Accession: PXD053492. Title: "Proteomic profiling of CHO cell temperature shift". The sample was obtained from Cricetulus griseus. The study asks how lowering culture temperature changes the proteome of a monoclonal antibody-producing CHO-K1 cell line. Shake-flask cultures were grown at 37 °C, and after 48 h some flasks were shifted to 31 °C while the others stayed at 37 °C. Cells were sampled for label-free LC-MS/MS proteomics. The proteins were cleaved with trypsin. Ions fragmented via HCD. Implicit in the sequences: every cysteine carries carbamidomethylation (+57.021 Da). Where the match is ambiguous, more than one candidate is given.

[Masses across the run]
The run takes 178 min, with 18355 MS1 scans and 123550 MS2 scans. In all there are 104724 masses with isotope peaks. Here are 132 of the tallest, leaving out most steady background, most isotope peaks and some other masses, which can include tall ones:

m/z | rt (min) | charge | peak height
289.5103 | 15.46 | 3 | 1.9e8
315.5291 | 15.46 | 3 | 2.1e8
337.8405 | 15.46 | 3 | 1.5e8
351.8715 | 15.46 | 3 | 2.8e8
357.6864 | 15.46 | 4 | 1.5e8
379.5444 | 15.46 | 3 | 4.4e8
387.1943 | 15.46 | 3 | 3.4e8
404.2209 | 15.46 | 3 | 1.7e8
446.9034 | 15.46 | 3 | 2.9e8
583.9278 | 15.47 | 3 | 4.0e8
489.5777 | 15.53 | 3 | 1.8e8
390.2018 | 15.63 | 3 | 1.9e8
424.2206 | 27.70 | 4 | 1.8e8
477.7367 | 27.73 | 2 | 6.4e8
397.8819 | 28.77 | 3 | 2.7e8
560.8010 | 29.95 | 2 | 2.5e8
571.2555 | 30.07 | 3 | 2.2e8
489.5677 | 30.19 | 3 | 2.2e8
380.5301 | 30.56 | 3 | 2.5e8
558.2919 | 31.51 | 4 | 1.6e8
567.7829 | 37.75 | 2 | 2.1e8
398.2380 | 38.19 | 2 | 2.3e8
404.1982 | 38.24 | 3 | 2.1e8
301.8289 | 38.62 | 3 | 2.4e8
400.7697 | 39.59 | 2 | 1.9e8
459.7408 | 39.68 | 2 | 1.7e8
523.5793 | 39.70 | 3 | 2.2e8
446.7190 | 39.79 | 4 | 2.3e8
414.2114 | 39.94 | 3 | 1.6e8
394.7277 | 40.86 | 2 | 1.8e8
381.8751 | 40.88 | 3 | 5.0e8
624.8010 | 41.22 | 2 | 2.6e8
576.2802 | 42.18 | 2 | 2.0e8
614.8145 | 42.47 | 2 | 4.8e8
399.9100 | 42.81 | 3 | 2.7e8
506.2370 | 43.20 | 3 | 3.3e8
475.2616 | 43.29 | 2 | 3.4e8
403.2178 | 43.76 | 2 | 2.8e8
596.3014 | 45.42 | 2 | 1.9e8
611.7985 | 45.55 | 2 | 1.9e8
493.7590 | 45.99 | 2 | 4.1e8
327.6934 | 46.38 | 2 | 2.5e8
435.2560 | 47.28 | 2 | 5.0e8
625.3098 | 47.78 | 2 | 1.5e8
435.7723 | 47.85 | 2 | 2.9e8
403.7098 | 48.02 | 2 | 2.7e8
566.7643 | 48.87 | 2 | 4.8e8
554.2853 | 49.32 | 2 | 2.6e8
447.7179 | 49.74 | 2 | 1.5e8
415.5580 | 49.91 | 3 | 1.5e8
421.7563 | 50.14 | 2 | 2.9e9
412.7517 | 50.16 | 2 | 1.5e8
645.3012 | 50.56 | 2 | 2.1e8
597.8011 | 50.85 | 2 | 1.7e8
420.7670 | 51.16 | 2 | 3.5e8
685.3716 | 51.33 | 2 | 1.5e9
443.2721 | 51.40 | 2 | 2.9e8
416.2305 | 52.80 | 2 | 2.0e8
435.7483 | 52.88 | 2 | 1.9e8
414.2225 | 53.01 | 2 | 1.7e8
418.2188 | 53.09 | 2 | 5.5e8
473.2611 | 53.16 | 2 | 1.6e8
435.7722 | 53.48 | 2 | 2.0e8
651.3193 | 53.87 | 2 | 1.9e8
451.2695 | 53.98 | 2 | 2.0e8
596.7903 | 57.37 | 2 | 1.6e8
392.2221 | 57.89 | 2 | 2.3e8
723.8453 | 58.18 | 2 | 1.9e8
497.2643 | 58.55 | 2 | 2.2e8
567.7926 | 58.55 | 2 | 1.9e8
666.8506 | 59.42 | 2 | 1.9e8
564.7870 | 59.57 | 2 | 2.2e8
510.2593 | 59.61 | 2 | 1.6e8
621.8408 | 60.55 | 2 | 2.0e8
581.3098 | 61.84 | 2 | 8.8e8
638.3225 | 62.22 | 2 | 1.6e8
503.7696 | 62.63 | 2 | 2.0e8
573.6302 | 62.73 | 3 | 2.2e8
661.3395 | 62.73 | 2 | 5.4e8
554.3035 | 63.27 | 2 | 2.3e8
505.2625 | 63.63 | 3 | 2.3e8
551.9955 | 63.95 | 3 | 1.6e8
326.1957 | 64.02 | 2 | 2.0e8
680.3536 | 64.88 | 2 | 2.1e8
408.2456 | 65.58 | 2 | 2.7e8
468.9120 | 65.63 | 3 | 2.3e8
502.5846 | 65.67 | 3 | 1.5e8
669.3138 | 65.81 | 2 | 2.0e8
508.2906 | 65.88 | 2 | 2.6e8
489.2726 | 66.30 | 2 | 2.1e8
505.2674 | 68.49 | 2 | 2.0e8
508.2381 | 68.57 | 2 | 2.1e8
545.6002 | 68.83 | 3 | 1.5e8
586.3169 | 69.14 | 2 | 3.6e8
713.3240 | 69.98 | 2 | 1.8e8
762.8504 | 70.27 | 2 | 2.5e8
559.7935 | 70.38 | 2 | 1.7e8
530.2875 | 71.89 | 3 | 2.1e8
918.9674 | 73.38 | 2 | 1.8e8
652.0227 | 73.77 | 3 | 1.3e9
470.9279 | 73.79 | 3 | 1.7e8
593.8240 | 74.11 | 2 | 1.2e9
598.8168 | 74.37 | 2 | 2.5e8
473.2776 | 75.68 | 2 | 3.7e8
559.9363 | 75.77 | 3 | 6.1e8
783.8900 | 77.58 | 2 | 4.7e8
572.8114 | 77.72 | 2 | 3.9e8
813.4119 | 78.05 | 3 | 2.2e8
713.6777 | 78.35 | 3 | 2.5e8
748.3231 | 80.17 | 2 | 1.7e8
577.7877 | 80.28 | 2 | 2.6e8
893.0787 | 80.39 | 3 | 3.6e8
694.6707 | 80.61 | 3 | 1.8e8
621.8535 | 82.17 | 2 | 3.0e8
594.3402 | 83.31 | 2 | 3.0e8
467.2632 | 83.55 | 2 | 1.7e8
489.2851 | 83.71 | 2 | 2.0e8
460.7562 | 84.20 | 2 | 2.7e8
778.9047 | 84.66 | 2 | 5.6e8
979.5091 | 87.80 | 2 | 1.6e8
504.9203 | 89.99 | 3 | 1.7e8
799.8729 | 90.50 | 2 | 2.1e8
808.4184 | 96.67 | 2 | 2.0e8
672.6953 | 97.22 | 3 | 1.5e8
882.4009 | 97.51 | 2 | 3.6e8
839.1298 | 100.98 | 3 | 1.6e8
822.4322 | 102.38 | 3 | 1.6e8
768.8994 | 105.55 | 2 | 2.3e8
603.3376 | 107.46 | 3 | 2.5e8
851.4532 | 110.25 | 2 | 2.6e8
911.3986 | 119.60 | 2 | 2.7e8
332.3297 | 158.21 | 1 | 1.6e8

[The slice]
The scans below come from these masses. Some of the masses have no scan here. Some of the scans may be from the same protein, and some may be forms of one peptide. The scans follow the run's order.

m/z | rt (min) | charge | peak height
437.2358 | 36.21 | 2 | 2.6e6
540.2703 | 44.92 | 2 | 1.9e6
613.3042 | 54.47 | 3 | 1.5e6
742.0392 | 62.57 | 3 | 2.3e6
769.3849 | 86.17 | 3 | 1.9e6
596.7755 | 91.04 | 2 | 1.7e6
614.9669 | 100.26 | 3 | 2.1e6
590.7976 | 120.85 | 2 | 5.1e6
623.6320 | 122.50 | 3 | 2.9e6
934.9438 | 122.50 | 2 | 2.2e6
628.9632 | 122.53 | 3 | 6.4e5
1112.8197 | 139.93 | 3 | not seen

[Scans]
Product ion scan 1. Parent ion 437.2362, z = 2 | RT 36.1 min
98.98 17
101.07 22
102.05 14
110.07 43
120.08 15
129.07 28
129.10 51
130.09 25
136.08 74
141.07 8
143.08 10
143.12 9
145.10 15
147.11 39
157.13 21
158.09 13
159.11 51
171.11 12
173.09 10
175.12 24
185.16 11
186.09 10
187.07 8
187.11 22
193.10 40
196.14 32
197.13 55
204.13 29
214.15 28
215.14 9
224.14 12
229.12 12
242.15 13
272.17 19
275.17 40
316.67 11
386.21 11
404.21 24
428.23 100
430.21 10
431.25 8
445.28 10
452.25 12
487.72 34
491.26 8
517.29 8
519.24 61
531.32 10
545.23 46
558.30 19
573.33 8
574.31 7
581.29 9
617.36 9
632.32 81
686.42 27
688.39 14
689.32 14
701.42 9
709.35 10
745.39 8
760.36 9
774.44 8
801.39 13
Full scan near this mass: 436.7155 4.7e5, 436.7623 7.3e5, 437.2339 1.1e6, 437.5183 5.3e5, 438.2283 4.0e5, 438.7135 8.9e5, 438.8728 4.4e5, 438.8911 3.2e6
Peak identities: y(1) at 147.11 | y(2) at 204.13 | y(3) at 275.17 | y(4) at 404.21 | y(5) at 519.24 | y(6) at 632.32 | y(6)²⁺ at 316.67 | b(2) at 242.15 | y(1)-H2O at 129.10 | y(1)-NH3 at 130.09 | y(2)-NH3 at 187.11 | b(2)-H2O at 224.14 | b(4)-H2O at 452.25 | b(5)-H2O at 581.29 | b(7)-H2O at 709.35 | a(1) at 101.07 | a(2) at 214.15 | precursor-H2O²⁺ at 428.23 | imm. E at 102.05
Proposed sequence: QILDEAGK
Confidence in the match: 99%
Protein: Vinculin (Vcl, A0A8C2MQX8)

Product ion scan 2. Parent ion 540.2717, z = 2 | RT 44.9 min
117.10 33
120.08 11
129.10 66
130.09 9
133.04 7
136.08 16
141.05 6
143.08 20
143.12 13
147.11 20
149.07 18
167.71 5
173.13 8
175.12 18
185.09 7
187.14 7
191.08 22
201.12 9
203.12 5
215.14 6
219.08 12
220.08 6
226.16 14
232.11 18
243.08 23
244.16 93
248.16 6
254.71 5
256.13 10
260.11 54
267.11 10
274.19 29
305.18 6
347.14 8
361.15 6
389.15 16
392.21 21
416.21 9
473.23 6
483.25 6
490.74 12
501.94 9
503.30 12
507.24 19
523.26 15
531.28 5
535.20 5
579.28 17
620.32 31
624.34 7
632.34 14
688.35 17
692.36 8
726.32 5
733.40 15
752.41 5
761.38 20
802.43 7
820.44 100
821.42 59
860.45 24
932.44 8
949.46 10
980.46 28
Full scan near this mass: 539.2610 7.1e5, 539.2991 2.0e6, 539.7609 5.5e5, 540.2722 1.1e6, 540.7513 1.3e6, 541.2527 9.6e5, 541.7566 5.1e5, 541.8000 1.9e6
Peak identities: y(1) at 147.11 | y(2) at 248.16 | y(3) at 305.18 | y(4) at 392.21 | y(5) at 507.24 | y(6) at 620.32 | y(7) at 733.40 | y(8) at 820.44 | y(9) at 980.46 | y(9)²⁺ at 490.74 | b(2) at 260.11 | b(3) at 347.14 | y(1)-H2O at 129.10 | y(1)-NH3 at 130.09 | y(8)-H2O at 802.43 | a(2) at 232.11 | imm. C(cam) at 133.04
Proposed sequence: VCSLIDSGTK
Confidence in the match: 99%
Protein: Methylmalonate-semialdehyde/malonate-semialdehyde dehydrogenase [acylating], mitochondrial (Aldh6a1, A0A8C2N1P2)
Another precursor seems to contribute: MQELYGDPK (2+), giving y(2) at 244.16 | b(3) at 389.15 | y(4) at 416.21 | y(6) at 692.36 | y(8) at 949.46

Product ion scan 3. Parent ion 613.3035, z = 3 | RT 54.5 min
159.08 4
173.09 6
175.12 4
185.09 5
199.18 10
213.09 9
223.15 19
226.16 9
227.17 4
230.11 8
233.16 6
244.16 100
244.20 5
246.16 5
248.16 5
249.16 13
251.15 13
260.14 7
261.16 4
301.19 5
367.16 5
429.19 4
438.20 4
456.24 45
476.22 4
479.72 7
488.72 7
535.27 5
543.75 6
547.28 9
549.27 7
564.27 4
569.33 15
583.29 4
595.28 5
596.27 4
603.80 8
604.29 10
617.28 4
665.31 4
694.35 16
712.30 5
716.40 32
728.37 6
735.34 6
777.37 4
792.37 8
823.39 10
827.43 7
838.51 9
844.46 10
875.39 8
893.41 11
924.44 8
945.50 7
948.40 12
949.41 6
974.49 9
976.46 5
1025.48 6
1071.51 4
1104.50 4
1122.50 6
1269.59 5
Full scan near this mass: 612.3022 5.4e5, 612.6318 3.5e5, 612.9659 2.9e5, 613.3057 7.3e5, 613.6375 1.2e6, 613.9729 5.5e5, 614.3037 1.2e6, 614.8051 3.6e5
Peak identities: y(2) at 244.16 | y(4) at 456.24 | y(5) at 569.33 | y(6) at 716.40 | y(7) at 844.46 | y(8) at 945.50 | b(2) at 260.14 | b(4) at 476.22 | b(7) at 735.34 | b(9) at 893.41 | b(11) at 1122.50 | b(12) at 1269.59 | y(2)-H2O at 226.16 | y(7)-NH3 at 827.43 | b(9)-H2O at 875.39 | b(9)-H2O²⁺ at 438.20 | b(10)-H2O at 976.46 | b(10)-H2O²⁺ at 488.72 | b(11)-H2O at 1104.50 | int(GT) at 159.08 | int(TA) at 173.09 | int(PD-CO) at 185.09 | int(PD) at 213.09 | int(TQ) at 230.11 | int(FI-CO) at 233.16 | int(FI) at 261.16
Proposed sequence: MKSESTAGTTQFIPDPK
Confidence in the match: 99%
Protein: MICOS complex subunit (Apool, A0A9J7GKX8)

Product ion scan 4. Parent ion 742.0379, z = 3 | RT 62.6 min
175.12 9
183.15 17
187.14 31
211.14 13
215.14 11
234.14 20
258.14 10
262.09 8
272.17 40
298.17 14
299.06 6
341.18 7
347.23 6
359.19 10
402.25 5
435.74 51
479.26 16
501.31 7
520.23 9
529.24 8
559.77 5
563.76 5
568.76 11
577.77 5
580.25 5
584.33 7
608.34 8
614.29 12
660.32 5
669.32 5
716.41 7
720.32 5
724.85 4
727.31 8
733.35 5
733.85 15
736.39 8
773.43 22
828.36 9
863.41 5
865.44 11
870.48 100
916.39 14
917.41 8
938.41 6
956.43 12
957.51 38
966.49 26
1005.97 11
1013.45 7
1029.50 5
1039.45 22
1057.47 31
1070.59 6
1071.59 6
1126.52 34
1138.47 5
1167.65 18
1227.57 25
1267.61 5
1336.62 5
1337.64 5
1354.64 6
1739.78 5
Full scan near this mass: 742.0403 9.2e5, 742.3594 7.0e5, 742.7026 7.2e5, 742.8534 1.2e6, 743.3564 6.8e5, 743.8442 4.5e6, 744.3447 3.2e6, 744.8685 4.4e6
Peak identities: y(1) at 175.12 | y(3) at 402.25 | y(4) at 501.31 | y(6) at 716.41 | y(7) at 773.43 | y(8) at 870.48 | y(8)²⁺ at 435.74 | y(9) at 957.51 | y(9)²⁺ at 479.26 | y(10) at 1070.59 | y(11) at 1167.65 | y(11)²⁺ at 584.33 | b(6) at 580.25 | b(7) at 727.31 | b(8) at 828.36 | b(9) at 956.43 | b(10) at 1057.47 | b(10)²⁺ at 529.24 | b(11)²⁺ at 577.77 | b(12) at 1267.61 | b(13) at 1354.64 | b(9)-H2O at 938.41 | b(10)-H2O at 1039.45 | b(10)-H2O²⁺ at 520.23 | b(11)-H2O²⁺ at 568.76 | b(13)-H2O at 1336.62 | b(13)-NH3²⁺ at 669.32 | int(PL-CO) at 183.15 | int(PL) at 211.14 | int(PLS) at 298.17 | y(10) M+1 at 1071.59
Proposed sequence: GAQADHFTQTPLSPGSQVQVR
Confidence in the match: 99%
Protein: Alanyl-tRNA editing protein Aarsd1 (LOC100752322, G3HLZ7)

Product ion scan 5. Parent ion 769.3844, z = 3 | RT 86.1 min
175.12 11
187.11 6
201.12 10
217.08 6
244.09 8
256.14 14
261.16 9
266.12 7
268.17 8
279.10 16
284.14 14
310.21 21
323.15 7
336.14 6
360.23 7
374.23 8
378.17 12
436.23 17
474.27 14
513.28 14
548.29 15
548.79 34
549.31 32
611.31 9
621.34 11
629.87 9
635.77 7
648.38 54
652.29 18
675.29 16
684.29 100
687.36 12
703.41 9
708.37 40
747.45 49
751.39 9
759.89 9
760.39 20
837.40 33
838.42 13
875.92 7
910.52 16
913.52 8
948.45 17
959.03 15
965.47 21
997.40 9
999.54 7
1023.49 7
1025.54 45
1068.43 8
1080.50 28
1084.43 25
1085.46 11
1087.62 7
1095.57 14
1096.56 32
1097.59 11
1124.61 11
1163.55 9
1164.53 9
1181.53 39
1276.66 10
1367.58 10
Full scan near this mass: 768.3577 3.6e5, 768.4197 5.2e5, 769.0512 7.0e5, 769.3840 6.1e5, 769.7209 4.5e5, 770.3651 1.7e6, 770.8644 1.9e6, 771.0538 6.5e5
Peak identities: y(3) at 360.23 | y(4) at 474.27 | y(5) at 621.34 | y(6) at 708.37 | y(7) at 837.40 | y(8) at 965.47 | y(9) at 1080.50 | y(10) at 1181.53 | b(3) at 266.12 | b(4) at 323.15 | b(5) at 436.23 | b(6) at 549.31 | b(7) at 648.38 | b(8) at 747.45 | b(8)²⁺ at 374.23 | b(9) at 910.52 | b(10) at 1025.54 | b(10)²⁺ at 513.28 | b(11) at 1124.61 | y(8)-NH3 at 948.45 | y(10)-H2O at 1163.55 | y(10)-NH3 at 1164.53 | int(VT) at 201.12 | int(TD) at 217.08 | int(DQ) at 244.09 | int(YD) at 279.10 | int(VYD) at 378.17
Proposed sequence: GAHGIIVVYDVTDQESFNNVK at M+1
Confidence in the match: 90%
Protein: small monomeric GTPase (Rab1a, A0A3L7IMK5)

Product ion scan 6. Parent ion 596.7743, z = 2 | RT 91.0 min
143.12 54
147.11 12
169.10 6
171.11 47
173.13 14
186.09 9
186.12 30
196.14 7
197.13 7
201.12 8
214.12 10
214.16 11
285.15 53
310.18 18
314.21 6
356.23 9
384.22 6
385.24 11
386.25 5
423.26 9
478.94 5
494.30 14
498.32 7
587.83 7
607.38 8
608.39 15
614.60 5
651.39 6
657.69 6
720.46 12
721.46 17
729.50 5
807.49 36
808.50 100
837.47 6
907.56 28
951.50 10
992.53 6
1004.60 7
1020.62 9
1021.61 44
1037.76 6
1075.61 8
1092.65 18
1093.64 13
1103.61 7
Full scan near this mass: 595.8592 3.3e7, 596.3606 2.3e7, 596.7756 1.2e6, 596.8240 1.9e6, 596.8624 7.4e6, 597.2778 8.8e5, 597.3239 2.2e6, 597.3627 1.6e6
Peak identities: no ion series assigned
Proposed sequence: no reliable match
Several fragments fit a peptide of similar m/z: VANVSLLALYK (2+), giving y(1) at 147.11 | b(2) at 171.11 | b(3) at 285.15 | y(2) at 310.18 | b(4) at 384.22 | y(3) at 423.26 | y(4) at 494.30 | y(5) at 607.38 | y(6) at 720.46 | y(7) at 807.49

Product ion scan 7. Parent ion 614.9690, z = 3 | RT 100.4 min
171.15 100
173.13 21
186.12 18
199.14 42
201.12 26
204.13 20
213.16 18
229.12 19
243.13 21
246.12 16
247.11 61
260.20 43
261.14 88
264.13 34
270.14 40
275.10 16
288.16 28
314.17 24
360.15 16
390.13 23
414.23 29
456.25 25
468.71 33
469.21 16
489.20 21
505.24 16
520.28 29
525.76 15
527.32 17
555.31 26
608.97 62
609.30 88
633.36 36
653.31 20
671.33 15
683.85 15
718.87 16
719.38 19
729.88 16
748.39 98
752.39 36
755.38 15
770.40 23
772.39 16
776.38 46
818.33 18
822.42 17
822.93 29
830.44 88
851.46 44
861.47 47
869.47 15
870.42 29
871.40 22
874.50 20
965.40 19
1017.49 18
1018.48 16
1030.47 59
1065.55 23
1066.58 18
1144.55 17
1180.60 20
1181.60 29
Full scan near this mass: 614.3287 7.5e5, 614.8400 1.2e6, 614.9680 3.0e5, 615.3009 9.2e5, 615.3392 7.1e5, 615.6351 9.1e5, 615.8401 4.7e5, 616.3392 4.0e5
Peak identities: y(2) at 260.20 | y(4) at 520.28 | y(5) at 633.36 | y(6) at 748.39 | y(7) at 861.47 | y(9) at 1065.55 | y(13)²⁺ at 718.87 | y(14)²⁺ at 776.38 | b(2)-NH3 at 275.10 | b(3)-NH3 at 390.13 | b(8)-NH3 at 818.33 | b(9)-NH3 at 965.40 | b(12)-H2O²⁺ at 653.31 | a(2) at 264.13 | precursor-H2O³⁺ at 608.97 | precursor-NH3³⁺ at 609.30 | int(DLME) at 489.20 | y(13)²⁺ M+1 at 719.38
Proposed sequence: QYDAGKDGFIDLMELK
Confidence in the match: 99%
Protein: Chymotrypsin-C-like protein (H671_2g6339, A0A061IEE2)
Another precursor seems to contribute: AALEAVGGTVVLE (2+), giving y(2) at 261.14 | b(5) at 456.25 | b(6) at 555.31 | b(9) at 770.40 | b(10) at 869.47

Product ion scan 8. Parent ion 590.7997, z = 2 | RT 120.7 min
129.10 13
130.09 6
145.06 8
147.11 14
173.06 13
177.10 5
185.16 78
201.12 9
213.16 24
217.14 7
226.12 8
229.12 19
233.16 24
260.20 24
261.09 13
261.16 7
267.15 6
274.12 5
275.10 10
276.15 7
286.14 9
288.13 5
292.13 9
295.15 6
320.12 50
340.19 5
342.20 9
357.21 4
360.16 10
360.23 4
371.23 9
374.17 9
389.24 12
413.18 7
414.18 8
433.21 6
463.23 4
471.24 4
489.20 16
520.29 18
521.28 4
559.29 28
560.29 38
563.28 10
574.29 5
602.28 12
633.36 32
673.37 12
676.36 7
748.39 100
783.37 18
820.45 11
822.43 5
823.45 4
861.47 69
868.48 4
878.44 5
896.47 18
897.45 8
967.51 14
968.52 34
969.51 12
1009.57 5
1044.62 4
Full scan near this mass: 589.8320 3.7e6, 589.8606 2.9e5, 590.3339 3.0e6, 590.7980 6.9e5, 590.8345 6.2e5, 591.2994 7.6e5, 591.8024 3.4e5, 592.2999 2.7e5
Against scan 7, the neutral mass is about 662.30 Da lighter. Recurring here: scan 7's y(2), y(5), y(6) and y(7).
Peak identities: y(1) at 147.11 | y(2) at 260.20 | y(3) at 389.24 | y(5) at 633.36 | y(6) at 748.39 | y(7) at 861.47 | b(2) at 173.06 | b(3) at 320.12 | b(4) at 433.21 | y(1)-H2O at 129.10 | y(1)-NH3 at 130.09 | y(3)-H2O at 371.23 | a(2) at 145.06 | a(3) at 292.13 | int(IDL) at 342.20 | int(DLM) at 360.16 | int(LME) at 374.17 | int(DLME) at 489.20
Proposed sequence: DGFIDLMELK
Confidence in the match: 99%
Protein: Chymotrypsin-C-like protein (H671_2g6339, A0A061IEE2)

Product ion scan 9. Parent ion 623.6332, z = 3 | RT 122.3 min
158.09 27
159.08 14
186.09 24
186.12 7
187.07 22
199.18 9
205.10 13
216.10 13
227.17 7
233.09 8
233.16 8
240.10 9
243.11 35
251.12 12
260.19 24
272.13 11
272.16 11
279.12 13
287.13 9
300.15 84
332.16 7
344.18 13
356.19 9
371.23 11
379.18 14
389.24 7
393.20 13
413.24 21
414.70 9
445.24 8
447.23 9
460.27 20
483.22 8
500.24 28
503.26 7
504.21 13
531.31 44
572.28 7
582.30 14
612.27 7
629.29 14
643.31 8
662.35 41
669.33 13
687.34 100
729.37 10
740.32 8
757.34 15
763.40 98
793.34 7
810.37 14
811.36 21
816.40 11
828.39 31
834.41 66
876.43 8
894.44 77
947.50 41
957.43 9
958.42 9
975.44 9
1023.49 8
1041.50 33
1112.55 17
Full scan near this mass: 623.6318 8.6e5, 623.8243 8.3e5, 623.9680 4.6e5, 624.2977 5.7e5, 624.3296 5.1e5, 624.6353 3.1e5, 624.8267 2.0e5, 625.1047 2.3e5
Peak identities: y(2) at 260.19 | y(3) at 389.24 | y(4) at 460.27 | y(5) at 531.31 | y(6) at 662.35 | y(7) at 763.40 | y(8) at 894.44 | y(9) at 1041.50 | y(10) at 1112.55 | b(2) at 186.09 | b(3) at 287.13 | b(5) at 500.24 | b(6) at 629.29 | b(7) at 757.34 | b(8) at 828.39 | b(9) at 975.44 | y(3)-H2O at 371.23 | y(8)-H2O at 876.43 | y(9)-H2O at 1023.49 | b(5)-NH3 at 483.22 | b(7)-NH3 at 740.32 | b(8)-H2O at 810.37 | b(8)-NH3 at 811.36 | b(9)-H2O at 957.43 | b(9)-NH3 at 958.42 | a(2) at 158.09 | int(MT-CO) at 205.10 | int(TN) at 216.10 | int(MT) at 233.09 | int(FM-CO) at 251.12 | int(AAE) at 272.13 | int(FM) at 279.12
Proposed sequence: NATNVEQAFMTMAAEIK
Confidence in the match: 99%
Protein: a variant or close relative of small monomeric GTPase (Rab1a, A0A3L7IMK5)

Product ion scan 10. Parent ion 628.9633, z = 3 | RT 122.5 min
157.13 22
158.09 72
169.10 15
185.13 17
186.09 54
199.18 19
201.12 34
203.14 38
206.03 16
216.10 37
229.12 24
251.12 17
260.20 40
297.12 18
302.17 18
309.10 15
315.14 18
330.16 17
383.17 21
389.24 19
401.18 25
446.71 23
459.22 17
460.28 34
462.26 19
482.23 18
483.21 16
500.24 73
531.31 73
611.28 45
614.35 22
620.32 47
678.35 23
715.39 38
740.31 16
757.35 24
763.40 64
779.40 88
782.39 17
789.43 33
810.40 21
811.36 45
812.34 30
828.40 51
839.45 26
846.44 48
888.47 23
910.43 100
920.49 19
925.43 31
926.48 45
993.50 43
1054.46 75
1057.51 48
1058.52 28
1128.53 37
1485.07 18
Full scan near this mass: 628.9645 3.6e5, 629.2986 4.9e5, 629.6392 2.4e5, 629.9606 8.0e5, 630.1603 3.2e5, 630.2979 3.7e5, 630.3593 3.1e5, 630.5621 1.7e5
Relative to scan 9, the neutral mass is about 15.99 Da heavier. Shared peaks include scan 9's b(2), b(5), b(7), y(2), y(3), y(4) and y(5). Shifted by that mass: scan 9's y(6) to 678.35, y(7) to 779.40, y(8) to 910.43, y(9) to 1057.51, y(10) to 1128.53.
Peak identities: y(2) at 260.20 | y(3) at 389.24 | y(4) at 460.28 | y(5) at 531.31 | y(6) at 678.35 | y(7) at 779.40 | y(8) at 910.43 | y(9) at 1057.51 | y(10) at 1128.53 | b(2) at 186.09 | b(4) at 401.18 | b(5) at 500.24 | b(7) at 757.35 | y(6)-CH4SO at 614.35 | y(7)-CH4SO at 715.39 | y(8)-CH4SO at 846.44 | y(8)-H2O²⁺ at 446.71 | y(9)-CH4SO at 993.50 | b(4)-H2O at 383.17 | b(5)-H2O at 482.23 | b(5)-NH3 at 483.21 | b(6)-H2O at 611.28 | b(7)-NH3 at 740.31 | b(8)-NH3 at 811.36 | a(2) at 158.09 | int(VE-CO) at 201.12 | int(TN) at 216.10 | int(VE) at 229.12
Proposed sequence: NATNVEQAFMTM[+15.9949]AAEIK
Confidence in the match: 98%
Protein: a variant or close relative of small monomeric GTPase (Rab1a, A0A3L7IMK5)

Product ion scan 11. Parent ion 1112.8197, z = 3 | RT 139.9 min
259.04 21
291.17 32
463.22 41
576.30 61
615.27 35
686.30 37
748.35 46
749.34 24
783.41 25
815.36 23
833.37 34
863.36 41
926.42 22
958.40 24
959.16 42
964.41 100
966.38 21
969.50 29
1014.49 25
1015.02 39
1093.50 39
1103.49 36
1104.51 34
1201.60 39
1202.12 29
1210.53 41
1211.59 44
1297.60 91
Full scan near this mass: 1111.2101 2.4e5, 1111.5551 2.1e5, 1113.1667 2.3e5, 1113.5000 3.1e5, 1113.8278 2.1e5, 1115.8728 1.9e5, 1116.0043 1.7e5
Peak identities: y(3) at 291.17 | y(5) at 463.22 | y(6) at 576.30 | y(8) at 748.35 | y(9) at 863.36 | y(10) at 964.41 | y(13) at 1297.60 | b(6) at 615.27 | b(7) at 686.30 | b(8) at 833.37 | b(11) at 1103.49 | y(11)-H2O at 1093.50 | b(8)-H2O at 815.36
Proposed sequence: SLDPSDAFNGVDCNSLSFLSVFTDGDLGDSGK
Confidence in the match: 90%
Protein: Clustered mitochondria protein homolog (Cluh, A0A9J7GCB7)

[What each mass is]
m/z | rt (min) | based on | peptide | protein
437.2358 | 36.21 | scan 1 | QILDEAGK | Vcl
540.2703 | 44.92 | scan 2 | VCSLIDSGTK | Aldh6a1
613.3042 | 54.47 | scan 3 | MKSESTAGTTQFIPDPK | Apool
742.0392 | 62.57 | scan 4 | GAQADHFTQTPLSPGSQVQVR | Alanyl-tRNA editing protein Aarsd1 (G3HLZ7)
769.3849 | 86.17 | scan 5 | GAHGIIVVYDVTDQESFNNVK at M+1 | Rab1a
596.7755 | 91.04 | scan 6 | unlabelled | -
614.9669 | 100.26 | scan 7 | QYDAGKDGFIDLMELK | Chymotrypsin-C-like protein (A0A061IEE2)
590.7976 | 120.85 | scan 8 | DGFIDLMELK | Chymotrypsin-C-like protein (A0A061IEE2)
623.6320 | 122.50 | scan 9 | NATNVEQAFMTMAAEIK | a variant or close relative of Rab1a
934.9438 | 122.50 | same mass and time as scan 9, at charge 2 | NATNVEQAFMTMAAEIK | a variant or close relative of Rab1a
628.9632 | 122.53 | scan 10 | NATNVEQAFMTM[+15.9949]AAEIK | a variant or close relative of Rab1a
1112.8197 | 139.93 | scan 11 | SLDPSDAFNGVDCNSLSFLSVFTDGDLGDSGK | Cluh

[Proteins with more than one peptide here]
- Scans 5, 9 and 10: 2 peptides of small monomeric GTPase (Rab1a, A0A3L7IMK5) or of its close relatives.
- Scans 7 and 8: 2 peptides of Chymotrypsin-C-like protein (H671_2g6339, A0A061IEE2). These scans cover residues 102-117 of its 668 residues.